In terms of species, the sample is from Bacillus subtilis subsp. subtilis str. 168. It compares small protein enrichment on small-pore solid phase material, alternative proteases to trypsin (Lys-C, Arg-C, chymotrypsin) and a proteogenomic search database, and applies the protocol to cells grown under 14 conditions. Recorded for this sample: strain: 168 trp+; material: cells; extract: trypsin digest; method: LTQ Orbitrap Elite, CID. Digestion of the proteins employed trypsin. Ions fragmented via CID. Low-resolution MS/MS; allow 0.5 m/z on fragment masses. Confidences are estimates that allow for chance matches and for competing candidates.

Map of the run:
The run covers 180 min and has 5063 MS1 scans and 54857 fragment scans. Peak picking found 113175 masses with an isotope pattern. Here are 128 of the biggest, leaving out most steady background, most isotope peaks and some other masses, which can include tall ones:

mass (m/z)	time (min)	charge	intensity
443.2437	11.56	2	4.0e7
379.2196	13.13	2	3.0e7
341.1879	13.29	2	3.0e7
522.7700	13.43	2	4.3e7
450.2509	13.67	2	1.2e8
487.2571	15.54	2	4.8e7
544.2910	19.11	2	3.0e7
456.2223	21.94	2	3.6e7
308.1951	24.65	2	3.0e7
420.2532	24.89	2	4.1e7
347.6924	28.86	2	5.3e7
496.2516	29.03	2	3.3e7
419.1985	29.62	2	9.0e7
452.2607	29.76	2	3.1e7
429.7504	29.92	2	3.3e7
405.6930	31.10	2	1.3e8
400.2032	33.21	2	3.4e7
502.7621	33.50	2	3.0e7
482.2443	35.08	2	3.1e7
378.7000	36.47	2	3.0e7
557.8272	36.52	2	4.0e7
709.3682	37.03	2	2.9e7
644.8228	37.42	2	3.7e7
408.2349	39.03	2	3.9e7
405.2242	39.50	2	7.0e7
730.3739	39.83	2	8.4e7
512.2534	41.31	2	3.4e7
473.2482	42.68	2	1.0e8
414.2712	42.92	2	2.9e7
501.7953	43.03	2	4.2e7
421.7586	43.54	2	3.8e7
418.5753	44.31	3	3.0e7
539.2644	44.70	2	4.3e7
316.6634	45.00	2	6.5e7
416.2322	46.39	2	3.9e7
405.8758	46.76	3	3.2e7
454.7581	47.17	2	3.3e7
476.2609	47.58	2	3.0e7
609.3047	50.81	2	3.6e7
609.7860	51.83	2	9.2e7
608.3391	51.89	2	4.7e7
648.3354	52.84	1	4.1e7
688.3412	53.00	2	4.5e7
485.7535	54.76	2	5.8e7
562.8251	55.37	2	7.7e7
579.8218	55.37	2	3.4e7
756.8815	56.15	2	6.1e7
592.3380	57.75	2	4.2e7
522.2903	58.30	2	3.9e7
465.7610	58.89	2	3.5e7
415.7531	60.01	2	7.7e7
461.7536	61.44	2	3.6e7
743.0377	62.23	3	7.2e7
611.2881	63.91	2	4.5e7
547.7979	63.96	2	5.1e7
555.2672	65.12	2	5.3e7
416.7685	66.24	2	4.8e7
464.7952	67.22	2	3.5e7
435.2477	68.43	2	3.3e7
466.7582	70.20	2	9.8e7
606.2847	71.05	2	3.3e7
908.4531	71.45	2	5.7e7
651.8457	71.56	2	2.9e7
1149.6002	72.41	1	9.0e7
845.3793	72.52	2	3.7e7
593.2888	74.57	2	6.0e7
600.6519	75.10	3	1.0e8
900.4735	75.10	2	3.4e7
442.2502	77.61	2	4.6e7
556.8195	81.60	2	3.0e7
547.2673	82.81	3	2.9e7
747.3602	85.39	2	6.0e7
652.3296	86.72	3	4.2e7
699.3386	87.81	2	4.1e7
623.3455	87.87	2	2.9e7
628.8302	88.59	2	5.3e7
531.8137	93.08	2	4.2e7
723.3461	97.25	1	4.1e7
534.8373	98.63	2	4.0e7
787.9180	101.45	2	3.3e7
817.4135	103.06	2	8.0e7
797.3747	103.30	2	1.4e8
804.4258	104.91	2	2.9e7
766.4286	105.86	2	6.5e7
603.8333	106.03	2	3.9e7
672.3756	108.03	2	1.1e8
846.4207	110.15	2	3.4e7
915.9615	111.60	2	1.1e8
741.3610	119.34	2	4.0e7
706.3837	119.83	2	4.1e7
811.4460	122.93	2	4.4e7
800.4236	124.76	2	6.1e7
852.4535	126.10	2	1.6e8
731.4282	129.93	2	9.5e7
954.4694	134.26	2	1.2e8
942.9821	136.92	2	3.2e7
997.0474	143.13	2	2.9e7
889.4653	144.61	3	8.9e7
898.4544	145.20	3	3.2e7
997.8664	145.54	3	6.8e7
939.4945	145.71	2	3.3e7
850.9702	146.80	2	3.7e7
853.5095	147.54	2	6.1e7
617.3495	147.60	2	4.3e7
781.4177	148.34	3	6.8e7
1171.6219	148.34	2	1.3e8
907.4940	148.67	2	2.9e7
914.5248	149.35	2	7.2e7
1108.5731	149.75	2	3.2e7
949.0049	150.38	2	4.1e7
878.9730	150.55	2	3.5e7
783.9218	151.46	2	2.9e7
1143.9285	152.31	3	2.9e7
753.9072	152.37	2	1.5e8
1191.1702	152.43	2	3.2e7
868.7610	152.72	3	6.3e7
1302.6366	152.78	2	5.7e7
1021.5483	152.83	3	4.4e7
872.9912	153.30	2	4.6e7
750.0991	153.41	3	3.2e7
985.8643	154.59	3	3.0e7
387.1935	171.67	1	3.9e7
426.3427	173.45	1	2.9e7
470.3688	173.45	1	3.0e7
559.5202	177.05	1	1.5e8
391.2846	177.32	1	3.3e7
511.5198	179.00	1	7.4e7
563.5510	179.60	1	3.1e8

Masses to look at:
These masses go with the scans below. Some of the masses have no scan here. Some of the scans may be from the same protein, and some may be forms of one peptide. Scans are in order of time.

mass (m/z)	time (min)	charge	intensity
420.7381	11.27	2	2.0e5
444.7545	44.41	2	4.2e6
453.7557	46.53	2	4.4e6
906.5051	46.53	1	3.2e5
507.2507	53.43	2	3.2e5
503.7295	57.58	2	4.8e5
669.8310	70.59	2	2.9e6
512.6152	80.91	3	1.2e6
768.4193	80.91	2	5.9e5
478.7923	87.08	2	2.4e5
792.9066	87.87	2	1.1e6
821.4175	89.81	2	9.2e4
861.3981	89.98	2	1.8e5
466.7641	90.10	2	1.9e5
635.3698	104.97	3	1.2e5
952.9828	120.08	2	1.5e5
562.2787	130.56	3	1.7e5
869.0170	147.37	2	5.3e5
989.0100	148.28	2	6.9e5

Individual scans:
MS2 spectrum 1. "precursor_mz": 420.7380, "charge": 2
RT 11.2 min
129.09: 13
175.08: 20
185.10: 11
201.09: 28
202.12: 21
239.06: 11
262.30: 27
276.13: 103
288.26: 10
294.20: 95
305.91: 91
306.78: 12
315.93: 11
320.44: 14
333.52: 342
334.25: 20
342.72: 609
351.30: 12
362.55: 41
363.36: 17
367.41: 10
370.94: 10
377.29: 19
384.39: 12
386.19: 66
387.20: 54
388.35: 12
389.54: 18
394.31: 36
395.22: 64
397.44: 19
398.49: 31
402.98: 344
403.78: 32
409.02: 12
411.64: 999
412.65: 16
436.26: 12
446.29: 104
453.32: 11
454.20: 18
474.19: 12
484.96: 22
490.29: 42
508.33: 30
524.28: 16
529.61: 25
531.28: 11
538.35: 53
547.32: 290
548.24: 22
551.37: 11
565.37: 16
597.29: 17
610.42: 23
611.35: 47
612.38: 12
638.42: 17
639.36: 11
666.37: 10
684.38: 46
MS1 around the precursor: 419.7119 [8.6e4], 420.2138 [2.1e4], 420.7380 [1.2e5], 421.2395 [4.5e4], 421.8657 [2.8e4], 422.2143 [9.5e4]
Peptide matches:
#1 GVHTLGTR (confidence 0.99)
Source protein: Cysteine desulfurase SufS (sufS, O32164)
Peak labels:
175.08 → y1
276.13 → b3-H2O or y2
294.20 → b3
342.72 → y6(2+)
395.22 → b4
411.64 → precursor-H2O(2+)
446.29 → y4
490.29 → b5-H2O
508.33 → b5
547.32 → y5
548.24 → y5 13C
684.38 → y6

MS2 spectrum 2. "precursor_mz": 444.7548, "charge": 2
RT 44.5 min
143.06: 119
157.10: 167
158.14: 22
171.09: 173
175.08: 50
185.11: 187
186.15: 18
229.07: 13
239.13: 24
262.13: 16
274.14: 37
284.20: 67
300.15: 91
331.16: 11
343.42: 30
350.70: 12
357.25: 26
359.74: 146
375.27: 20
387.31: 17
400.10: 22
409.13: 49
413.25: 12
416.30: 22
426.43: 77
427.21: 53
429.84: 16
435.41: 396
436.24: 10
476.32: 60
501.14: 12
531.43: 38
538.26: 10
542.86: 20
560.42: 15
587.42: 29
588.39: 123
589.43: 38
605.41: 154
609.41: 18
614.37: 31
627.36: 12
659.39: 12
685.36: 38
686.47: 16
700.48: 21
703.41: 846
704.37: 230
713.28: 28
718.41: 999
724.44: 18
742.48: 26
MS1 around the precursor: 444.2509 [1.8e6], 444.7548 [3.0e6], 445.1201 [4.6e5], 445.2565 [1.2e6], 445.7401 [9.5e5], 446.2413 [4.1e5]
Peptide matches:
#1 AVIETLDK (confidence 0.99)
Source protein: Cysteine desulfurase SufS (sufS, O32164)
Peak labels:
143.06 → a2
171.09 → b2
284.20 → b3
357.25 → y3-H2O
359.74 → y6(2+)
375.27 → y3
413.25 → b4
435.41 → precursor-H2O(2+)
476.32 → y4
587.42 → y5-H2O
588.39 → y5-NH3
589.43 → y5-NH3 13C
605.41 → y5
700.48 → y6-H2O
718.41 → y6
742.48 → b7

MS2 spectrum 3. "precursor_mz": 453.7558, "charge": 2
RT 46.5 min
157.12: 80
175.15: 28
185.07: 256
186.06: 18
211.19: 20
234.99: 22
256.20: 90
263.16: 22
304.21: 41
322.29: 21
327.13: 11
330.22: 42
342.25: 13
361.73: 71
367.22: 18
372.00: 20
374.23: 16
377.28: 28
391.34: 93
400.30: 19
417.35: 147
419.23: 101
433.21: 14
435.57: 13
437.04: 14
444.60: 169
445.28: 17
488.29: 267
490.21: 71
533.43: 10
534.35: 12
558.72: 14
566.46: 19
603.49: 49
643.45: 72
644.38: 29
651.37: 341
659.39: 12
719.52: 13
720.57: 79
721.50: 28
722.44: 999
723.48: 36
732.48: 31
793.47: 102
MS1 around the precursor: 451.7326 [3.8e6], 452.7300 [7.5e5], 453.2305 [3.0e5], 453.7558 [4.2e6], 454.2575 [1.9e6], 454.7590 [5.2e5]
Peptide matches:
#1 LAAYALER (confidence 0.99)
Source protein: Cysteine desulfurase SufS (sufS, O32164)
Peak labels:
157.12 → a2 or y1-H2O
175.15 → y1
185.07 → b2
256.20 → b3
304.21 → y2
361.73 → y6(2+)
391.34 → a4
417.35 → y3
419.23 → b4
444.60 → precursor-H2O(2+)
488.29 → y4
490.21 → b5
603.49 → b6
651.37 → y5
722.44 → y6
723.48 → y6 13C
732.48 → b7
793.47 → y7

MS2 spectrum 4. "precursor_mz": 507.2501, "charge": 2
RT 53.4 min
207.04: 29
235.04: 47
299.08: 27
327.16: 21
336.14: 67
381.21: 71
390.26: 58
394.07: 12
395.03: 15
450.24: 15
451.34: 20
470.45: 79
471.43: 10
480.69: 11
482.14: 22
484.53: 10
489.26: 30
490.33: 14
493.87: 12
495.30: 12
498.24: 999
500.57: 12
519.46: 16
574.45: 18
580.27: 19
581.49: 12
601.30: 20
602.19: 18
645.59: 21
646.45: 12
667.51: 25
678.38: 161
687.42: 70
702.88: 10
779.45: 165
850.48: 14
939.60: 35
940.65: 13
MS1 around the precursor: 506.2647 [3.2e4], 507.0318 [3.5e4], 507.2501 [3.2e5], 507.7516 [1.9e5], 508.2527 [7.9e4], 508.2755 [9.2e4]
Peptide matches:
#1 YATPADFTK (confidence 0.99)
Source protein: Putative rRNA methyltransferase YqxC (yqxC, P19672)
Peak labels:
207.04 → a2
235.04 → b2
336.14 → b3
381.21 → y7-H2O(2+)
390.26 → y7(2+)
498.24 → precursor-H2O(2+)
678.38 → y6
779.45 → y7

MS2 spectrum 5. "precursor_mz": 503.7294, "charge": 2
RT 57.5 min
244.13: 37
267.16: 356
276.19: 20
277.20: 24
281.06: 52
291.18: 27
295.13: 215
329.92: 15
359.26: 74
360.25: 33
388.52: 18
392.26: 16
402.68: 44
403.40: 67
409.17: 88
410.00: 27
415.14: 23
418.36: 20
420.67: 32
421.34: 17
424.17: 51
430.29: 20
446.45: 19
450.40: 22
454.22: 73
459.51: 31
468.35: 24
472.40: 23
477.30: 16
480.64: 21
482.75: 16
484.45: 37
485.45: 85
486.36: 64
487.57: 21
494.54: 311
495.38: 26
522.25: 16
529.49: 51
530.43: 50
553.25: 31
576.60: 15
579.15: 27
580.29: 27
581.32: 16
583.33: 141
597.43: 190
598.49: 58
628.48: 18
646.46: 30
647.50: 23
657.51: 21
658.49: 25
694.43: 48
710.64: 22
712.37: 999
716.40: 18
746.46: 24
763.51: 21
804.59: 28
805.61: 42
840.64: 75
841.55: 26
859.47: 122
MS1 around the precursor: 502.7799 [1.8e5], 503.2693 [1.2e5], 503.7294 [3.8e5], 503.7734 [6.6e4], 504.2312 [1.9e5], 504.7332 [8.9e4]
Peptide matches:
#1 FFEEYSGK (confidence 0.99)
Source protein: Uncharacterized protein YobJ (yobJ, O34774)
Peak labels:
267.16 → a2
277.20 → b2-H2O
291.18 → y3
295.13 → b2
424.17 → b3
454.22 → y4
494.54 → precursor-H2O(2+)
553.25 → b4
583.33 → y5
712.37 → y6
859.47 → y7

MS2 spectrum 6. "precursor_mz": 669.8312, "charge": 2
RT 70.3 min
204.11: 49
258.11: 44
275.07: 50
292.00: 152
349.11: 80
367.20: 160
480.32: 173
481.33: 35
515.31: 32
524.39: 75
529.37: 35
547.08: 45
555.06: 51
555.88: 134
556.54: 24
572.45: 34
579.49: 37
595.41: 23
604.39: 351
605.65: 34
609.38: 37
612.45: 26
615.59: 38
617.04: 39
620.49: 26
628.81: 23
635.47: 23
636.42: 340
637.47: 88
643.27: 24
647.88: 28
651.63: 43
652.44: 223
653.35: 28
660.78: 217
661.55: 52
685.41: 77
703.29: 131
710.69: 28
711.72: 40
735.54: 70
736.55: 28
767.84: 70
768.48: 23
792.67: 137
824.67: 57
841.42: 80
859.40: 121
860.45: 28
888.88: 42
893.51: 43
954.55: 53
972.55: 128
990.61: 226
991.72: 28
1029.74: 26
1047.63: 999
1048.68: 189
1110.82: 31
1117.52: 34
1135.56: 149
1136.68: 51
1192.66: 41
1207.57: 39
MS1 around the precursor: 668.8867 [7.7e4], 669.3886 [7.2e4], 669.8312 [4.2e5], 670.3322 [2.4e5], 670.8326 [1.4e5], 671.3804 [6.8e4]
Peptide matches:
#1 MC(+57.02)GPTGVGVLYGK (confidence 0.99)
Source protein: Cysteine desulfurase SufS (sufS, O32164)
Peak labels:
204.11 → y2
292.00 → b2
349.11 → b3
367.20 → y3
480.32 → y4
481.33 → y4 13C
524.39 → y11(2+)
529.37 → b5-H2O
579.49 → y5
604.39 → y12(2+) or b6
636.42 → y6
637.47 → y6 13C
660.78 → precursor-H2O(2+)
685.41 → b7-H2O
703.29 → b7
735.54 → y7
736.55 → y7 13C
792.67 → y8
841.42 → b9-H2O
859.40 → b9
860.45 → b9 13C
893.51 → y9
954.55 → b10-H2O
972.55 → b10
990.61 → y10
991.72 → y10 13C
1047.63 → y11
1048.68 → y11 13C
1117.52 → b11-H2O
1135.56 → b11
1136.68 → b11 13C
1192.66 → b12
1207.57 → y12

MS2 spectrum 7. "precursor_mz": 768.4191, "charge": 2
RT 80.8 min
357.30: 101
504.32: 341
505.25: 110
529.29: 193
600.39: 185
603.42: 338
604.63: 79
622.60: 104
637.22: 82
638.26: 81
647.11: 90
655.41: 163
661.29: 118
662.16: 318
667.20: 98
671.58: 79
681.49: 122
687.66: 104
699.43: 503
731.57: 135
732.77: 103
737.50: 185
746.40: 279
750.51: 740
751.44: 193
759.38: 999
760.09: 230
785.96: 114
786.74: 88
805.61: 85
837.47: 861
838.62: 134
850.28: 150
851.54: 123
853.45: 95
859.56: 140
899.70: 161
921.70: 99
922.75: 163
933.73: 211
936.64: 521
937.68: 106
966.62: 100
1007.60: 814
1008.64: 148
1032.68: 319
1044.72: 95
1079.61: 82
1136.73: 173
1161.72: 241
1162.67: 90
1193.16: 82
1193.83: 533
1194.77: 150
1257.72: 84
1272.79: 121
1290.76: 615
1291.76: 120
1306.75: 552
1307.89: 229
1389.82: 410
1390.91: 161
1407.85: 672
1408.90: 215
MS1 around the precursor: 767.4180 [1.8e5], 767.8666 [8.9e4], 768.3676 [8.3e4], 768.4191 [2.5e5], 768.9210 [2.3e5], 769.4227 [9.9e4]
Peptide matches:
#1 KTLGEAVSFVEEVK (confidence 0.99)
Source protein: Triosephosphate isomerase (tpiA, P27876)
Peak labels:
357.30 → y3-H2O
504.32 → y4
505.25 → y4 13C
529.29 → b5
600.39 → b6
603.42 → y5
671.58 → a7
681.49 → b7-H2O
699.43 → b7
750.51 → y6
751.44 → y6 13C
759.38 → precursor-H2O(2+)
837.47 → y7
838.62 → y7 13C
933.73 → b9
936.64 → y8
937.68 → y8 13C
1007.60 → y9
1008.64 → y9 13C
1032.68 → b10
1136.73 → y10
1161.72 → b11
1162.67 → b11 13C
1193.83 → y11
1194.77 → y11 13C
1272.79 → b12-H2O
1290.76 → b12
1291.76 → b12 13C
1306.75 → y12
1307.89 → y12 13C
1389.82 → b13
1390.91 → b13 13C
1407.85 → y13
1408.90 → y13 13C

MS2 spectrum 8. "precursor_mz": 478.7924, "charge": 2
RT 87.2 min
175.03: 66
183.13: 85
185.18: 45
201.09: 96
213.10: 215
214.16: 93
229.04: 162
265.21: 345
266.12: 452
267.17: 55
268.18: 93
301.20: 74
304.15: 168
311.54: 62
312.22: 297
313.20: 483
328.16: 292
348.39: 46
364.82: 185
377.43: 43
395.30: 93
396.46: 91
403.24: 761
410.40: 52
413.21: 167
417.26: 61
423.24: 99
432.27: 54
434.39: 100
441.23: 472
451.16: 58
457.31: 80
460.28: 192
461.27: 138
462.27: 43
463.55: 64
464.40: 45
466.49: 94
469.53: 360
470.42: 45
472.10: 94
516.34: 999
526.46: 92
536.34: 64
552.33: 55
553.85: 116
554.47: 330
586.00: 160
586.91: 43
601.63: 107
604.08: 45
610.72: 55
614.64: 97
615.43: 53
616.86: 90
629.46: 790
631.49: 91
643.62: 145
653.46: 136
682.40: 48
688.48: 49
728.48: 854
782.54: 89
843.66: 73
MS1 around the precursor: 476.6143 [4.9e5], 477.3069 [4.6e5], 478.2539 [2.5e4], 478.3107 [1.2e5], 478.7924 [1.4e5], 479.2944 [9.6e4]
Peptide matches:
#1 LDVLLVER (confidence 0.99)
Source protein: Putative rRNA methyltransferase YqxC (yqxC, P19672)
Peak labels:
175.03 → y1
201.09 → a2
229.04 → b2
304.15 → y2
328.16 → b3
364.82 → y6(2+)
403.24 → y3
423.24 → b4-H2O
441.23 → b4
469.53 → precursor-H2O(2+)
516.34 → y4
536.34 → b5-H2O
554.47 → b5
629.46 → y5
653.46 → b6
728.48 → y6
782.54 → b7

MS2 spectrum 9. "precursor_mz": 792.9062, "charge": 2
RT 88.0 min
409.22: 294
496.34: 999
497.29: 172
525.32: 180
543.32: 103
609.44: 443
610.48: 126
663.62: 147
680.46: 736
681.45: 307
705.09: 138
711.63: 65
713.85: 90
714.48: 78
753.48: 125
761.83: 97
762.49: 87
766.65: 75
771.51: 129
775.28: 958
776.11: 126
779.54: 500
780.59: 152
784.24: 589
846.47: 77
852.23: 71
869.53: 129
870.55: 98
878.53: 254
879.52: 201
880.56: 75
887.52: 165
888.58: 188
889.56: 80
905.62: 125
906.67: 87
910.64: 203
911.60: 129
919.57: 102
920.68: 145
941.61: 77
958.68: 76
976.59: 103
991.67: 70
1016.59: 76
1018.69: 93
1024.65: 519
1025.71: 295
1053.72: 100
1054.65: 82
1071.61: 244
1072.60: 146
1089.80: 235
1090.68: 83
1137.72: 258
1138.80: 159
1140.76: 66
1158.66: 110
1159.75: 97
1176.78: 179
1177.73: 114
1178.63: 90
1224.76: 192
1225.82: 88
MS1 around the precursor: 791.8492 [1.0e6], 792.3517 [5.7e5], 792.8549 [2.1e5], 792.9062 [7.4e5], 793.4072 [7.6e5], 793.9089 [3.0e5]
Peptide matches:
#1 GTTTSLNMVALSYAR (confidence 0.99)
Source protein: Cysteine desulfurase SufS (sufS, O32164)
Peak labels:
409.22 → y3
496.34 → y4
497.29 → y4 13C
543.32 → b6-H2O
609.44 → y5
610.48 → y5 13C
663.62 → y12(2+)
680.46 → y6
681.45 → y6 13C
762.49 → y7-NH3
779.54 → y7
780.59 → y7 13C
784.24 → precursor-H2O(2+)
887.52 → b9-H2O
888.58 → b9-NH3
889.56 → b9-NH3 13C
905.62 → b9
906.67 → b9 13C
910.64 → y8
911.60 → y8 13C
958.68 → b10-H2O
976.59 → b10
1024.65 → y9
1025.71 → y9 13C
1071.61 → b11-H2O
1089.80 → b11
1090.68 → b11 13C
1137.72 → y10
1138.80 → y10 13C
1158.66 → b12-H2O
1159.75 → b12-H2O 13C
1176.78 → b12
1177.73 → b12 13C
1224.76 → y11
1225.82 → y11 13C

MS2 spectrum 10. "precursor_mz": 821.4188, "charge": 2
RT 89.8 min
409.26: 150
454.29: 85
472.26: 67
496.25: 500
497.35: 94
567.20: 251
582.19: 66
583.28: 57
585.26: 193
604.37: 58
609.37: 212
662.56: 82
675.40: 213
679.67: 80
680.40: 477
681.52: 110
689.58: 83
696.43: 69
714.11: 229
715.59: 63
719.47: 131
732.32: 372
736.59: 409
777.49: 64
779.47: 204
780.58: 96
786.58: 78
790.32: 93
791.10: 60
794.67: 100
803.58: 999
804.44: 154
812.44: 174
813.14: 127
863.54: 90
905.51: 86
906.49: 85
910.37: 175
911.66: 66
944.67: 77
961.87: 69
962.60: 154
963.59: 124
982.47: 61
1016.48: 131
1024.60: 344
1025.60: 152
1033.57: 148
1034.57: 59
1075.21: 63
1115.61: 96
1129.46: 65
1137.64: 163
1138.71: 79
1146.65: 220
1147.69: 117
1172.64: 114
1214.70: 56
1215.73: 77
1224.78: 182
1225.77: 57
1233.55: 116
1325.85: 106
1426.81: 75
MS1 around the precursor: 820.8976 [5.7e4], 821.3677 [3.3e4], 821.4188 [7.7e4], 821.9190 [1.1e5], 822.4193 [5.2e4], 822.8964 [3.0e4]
Relative to scan 9, the neutral mass is about 57.03 Da heavier. Shared peaks include that scan's y4, y5, y6, y7, y8, y9, y10 and y11. Shifted by that mass: that scan's b9 to 962.60, b10 to 1033.57, b11 to 1146.65, b12 to 1233.55.
Peptide matches:
#1 (+57.02)-GTTTSLNMVALSYAR (confidence 0.70)
Source protein: Cysteine desulfurase SufS (sufS, O32164), if the peptide is right
Peak labels:
409.26 → y3
496.25 → y4
497.35 → y4 13C
609.37 → y5
680.40 → y6
681.52 → y6 13C
714.11 → y13(2+)
732.32 → b7
779.47 → y7
780.58 → y7 13C
812.44 → precursor-H2O(2+)
863.54 → b8
910.37 → y8
962.60 → b9
1016.48 → b10-NH3
1024.60 → y9
1025.60 → y9 13C
1033.57 → b10
1034.57 → b10 13C
1129.46 → b11-NH3
1137.64 → y10
1138.71 → y10 13C
1146.65 → b11
1147.69 → b11 13C
1215.73 → b12-H2O
1224.78 → y11
1225.77 → y11 13C
1233.55 → b12
1325.85 → y12
1426.81 → y13

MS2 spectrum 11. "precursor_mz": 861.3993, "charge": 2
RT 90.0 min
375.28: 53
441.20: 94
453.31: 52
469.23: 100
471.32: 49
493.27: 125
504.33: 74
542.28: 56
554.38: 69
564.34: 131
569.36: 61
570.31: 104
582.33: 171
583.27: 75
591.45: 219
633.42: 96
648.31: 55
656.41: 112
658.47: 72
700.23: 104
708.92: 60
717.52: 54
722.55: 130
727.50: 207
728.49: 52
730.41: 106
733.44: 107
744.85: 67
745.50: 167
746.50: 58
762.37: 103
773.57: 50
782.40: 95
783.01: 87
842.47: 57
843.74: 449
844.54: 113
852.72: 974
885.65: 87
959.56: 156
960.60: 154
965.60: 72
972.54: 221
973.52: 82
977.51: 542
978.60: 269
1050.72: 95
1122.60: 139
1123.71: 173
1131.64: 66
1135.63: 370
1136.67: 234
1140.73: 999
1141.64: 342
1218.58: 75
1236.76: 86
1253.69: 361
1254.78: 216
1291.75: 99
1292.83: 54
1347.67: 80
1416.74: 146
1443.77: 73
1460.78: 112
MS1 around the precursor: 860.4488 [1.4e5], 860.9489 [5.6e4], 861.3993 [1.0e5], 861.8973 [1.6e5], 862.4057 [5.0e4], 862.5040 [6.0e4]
Peptide matches:
#1 ASFYLYNTEEEIDK (confidence 0.99)
Source protein: Cysteine desulfurase SufS (sufS, O32164)
Peak labels:
375.28 → y3
441.20 → a4
469.23 → b4
504.33 → y4
554.38 → a5
564.34 → b5-H2O
582.33 → b5
583.27 → b5 13C
633.42 → y5
708.92 → y11(2+)
717.52 → a6
727.50 → b6-H2O
728.49 → b6-H2O 13C
745.50 → b6
746.50 → b6 13C
762.37 → y6
773.57 → y12-H2O(2+)
782.40 → y12(2+)
842.47 → b7-NH3
852.72 → precursor-H2O(2+)
959.56 → y8-H2O
977.51 → y8
978.60 → y8 13C
1122.60 → y9-H2O
1140.73 → y9
1141.64 → y9 13C
1218.58 → b10
1253.69 → y10
1254.78 → y10 13C
1347.67 → b11
1416.74 → y11
1443.77 → b12-NH3
1460.78 → b12

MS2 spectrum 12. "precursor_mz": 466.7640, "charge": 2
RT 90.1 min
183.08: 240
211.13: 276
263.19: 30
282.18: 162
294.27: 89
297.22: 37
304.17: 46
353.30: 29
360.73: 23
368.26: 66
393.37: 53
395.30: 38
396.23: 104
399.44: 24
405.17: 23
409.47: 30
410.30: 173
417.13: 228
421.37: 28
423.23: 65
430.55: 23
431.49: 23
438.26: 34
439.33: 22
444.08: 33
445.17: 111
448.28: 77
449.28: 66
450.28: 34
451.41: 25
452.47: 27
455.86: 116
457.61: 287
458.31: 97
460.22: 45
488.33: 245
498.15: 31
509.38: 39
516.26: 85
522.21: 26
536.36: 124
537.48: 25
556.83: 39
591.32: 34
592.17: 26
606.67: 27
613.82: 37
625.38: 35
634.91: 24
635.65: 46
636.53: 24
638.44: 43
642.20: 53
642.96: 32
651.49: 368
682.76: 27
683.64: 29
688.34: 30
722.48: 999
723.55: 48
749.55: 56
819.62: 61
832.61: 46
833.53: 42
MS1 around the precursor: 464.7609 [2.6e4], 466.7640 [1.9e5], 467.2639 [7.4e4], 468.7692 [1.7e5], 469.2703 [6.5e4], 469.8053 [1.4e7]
Peptide matches: no peptide assigned

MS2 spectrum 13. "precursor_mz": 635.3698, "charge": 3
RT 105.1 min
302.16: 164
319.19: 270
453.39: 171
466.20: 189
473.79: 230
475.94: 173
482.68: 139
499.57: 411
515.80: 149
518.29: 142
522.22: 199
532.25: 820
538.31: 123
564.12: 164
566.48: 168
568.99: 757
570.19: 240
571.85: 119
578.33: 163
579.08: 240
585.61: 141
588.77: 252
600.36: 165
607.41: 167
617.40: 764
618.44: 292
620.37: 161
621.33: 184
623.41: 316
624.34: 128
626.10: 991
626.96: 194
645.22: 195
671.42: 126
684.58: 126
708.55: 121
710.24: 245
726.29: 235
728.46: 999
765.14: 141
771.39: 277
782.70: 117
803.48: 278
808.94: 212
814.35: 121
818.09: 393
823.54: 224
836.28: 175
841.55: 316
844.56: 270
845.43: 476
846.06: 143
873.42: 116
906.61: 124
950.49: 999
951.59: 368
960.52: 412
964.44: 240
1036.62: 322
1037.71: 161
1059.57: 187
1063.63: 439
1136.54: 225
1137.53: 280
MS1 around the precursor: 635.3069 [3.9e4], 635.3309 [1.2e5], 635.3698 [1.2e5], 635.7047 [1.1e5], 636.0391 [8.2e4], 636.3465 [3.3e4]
Peptide matches:
#1 (+57.02)-IVAVSHVSNVLGTVNPIK (confidence 0.35)
Source protein: Cysteine desulfurase SufS (sufS, O32164), if the peptide is right
Peak labels:
473.79 → b9-H2O(2+)
532.25 → b10(2+)
588.77 → b11(2+)
617.40 → b12(2+)
671.42 → y6
708.55 → b14-H2O(2+)
728.46 → y7
782.70 → y15(2+)
818.09 → y16(2+)
841.55 → y8
1063.63 → b10

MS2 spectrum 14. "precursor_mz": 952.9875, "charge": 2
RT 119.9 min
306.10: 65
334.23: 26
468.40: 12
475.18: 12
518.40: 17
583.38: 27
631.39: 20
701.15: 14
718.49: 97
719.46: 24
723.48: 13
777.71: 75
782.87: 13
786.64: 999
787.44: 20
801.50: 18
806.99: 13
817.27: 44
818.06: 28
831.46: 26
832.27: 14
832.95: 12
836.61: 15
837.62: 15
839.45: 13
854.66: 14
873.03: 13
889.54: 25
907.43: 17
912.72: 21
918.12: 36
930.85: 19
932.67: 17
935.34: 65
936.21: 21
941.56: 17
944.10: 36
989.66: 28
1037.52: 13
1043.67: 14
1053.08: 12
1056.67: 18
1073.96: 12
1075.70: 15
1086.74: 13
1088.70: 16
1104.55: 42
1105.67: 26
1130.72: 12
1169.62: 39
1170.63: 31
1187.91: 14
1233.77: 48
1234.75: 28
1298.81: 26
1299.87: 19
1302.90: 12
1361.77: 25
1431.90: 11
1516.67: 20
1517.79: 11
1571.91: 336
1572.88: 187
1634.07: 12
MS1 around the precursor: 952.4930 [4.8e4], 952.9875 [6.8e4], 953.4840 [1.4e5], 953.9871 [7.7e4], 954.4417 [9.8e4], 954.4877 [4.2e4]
Peptide matches:
#1 (+57.02)-YIPLQEDGTISLEDVR (confidence 0.70)
Source protein: Cysteine desulfurase SufS (sufS, O32164), if the peptide is right
Peak labels:
334.23 → b2
518.40 → y4
631.39 → y5
718.49 → y6
719.46 → y6 13C
786.64 → y14(2+)
831.46 → y7
832.27 → y7 13C
944.10 → precursor-H2O(2+)
989.66 → y9
1104.55 → y10
1105.67 → y10 13C
1169.62 → b10-H2O
1233.77 → y11
1234.75 → y11 13C
1361.77 → y12
1571.91 → y14
1572.88 → y14 13C

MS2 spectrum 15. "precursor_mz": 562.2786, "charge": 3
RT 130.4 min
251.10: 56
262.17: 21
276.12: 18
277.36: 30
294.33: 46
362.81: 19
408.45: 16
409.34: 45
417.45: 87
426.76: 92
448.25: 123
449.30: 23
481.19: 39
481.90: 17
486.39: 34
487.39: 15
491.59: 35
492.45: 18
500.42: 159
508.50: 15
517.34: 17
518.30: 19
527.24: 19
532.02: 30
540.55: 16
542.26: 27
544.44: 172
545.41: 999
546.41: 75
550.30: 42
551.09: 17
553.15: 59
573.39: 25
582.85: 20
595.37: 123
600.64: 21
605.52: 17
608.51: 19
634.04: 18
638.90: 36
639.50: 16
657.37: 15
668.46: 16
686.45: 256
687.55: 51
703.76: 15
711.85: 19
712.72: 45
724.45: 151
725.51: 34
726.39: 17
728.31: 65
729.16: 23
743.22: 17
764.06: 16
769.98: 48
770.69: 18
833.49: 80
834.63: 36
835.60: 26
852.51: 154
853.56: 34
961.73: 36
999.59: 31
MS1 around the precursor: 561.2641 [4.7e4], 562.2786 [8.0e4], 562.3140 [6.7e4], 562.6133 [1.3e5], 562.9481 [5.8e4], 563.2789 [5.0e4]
Peptide matches:
#1 KDEISLFQEWFDK (confidence 0.99)
Source protein: Uncharacterized protein YobJ (yobJ, O34774)
Peak labels:
262.17 → y2
409.34 → y3
417.45 → b7(2+)
426.76 → y6(2+)
486.39 → b4
487.39 → b4 13C
500.42 → y7(2+)
545.41 → a5 or b9(2+)
573.39 → b5
595.37 → y4
600.64 → y9(2+)
638.90 → b10(2+)
686.45 → b6
687.55 → b6 13C
724.45 → y5
725.51 → y5 13C
833.49 → b7
834.63 → b7 13C
852.51 → y6
853.56 → y6 13C
961.73 → b8
999.59 → y7

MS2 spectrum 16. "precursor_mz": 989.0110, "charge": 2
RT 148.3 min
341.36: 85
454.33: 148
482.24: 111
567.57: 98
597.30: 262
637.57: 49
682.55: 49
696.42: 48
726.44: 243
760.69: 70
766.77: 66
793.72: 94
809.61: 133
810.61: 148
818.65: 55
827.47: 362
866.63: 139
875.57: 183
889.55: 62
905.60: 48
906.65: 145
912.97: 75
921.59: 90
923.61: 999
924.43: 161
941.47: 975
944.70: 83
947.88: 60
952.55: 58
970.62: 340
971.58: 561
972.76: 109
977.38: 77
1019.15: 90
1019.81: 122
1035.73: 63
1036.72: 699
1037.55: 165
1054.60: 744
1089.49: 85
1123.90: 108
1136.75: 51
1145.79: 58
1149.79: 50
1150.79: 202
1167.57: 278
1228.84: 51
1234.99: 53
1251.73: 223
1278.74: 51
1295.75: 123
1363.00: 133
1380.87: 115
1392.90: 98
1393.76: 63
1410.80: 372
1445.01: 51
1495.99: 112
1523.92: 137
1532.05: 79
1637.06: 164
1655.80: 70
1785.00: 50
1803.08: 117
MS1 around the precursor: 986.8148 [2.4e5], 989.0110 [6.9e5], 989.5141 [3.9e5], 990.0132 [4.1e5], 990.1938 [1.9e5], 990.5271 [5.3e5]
Peptide matches:
#1 NILLIDQILNTEDC(+57.02)FR (confidence 0.99)
Source protein: Uncharacterized protein YobJ (yobJ, O34774)
Peak labels:
341.36 → b3
454.33 → b4
482.24 → y3
567.57 → b5
597.30 → y4
682.55 → b6
726.44 → y5
810.61 → b7
827.47 → y6
866.63 → y14-H2O(2+)
875.57 → y14(2+)
905.60 → b8-H2O
906.65 → b8-NH3
923.61 → b8
941.47 → y7
1019.81 → b9-NH3
1036.72 → b9
1054.60 → y8
1149.79 → y9-H2O
1150.79 → b10
1167.57 → y9
1251.73 → b11
1278.74 → y10-NH3
1295.75 → y10
1363.00 → b12-H2O
1380.87 → b12
1410.80 → y11
1495.99 → b13
1523.92 → y12
1637.06 → y13
1655.80 → b14
1785.00 → b15-H2O
1803.08 → b15

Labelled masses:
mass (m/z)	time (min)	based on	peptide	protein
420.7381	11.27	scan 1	GVHTLGTR	sufS
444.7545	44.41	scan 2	AVIETLDK	sufS
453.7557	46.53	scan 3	LAAYALER	sufS
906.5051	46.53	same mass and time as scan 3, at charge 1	LAAYALER	sufS
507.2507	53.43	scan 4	YATPADFTK	yqxC
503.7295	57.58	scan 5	FFEEYSGK	yobJ
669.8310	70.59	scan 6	MC(+57.02)GPTGVGVLYGK	sufS
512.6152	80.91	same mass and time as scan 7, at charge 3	KTLGEAVSFVEEVK	tpiA
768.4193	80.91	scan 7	KTLGEAVSFVEEVK	tpiA
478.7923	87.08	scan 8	LDVLLVER	yqxC
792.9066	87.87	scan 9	GTTTSLNMVALSYAR	sufS
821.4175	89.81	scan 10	(+57.02)-GTTTSLNMVALSYAR (uncertain)	sufS, if the peptide is right
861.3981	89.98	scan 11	ASFYLYNTEEEIDK	sufS
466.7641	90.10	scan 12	unassigned	-
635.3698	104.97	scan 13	(+57.02)-IVAVSHVSNVLGTVNPIK (only a guess)	sufS, if the peptide is right
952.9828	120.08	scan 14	(+57.02)-YIPLQEDGTISLEDVR (uncertain)	sufS, if the peptide is right
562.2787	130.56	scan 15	KDEISLFQEWFDK	yobJ
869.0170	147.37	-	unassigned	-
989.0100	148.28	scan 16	NILLIDQILNTEDC(+57.02)FR	yobJ

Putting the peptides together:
- Scans 1, 2, 3, 6, 9 and 11: 6 peptides of Cysteine desulfurase SufS (sufS, O32164). These scans cover residues 36-43, 55-62, 91-105, 225-237, 306-313 and 377-390 of its 406 residues. Scans 10, 13 and 14 may belong here too.
- Scans 4 and 8: 2 peptides of Putative rRNA methyltransferase YqxC (yqxC, P19672). These scans cover residues 8-15 and 138-146 of its 281 residues.
- Scans 5, 15 and 16: 3 peptides of Uncharacterized protein YobJ (yobJ, O34774). These scans cover residues 76-83, 92-107 and 235-247 of its 280 residues.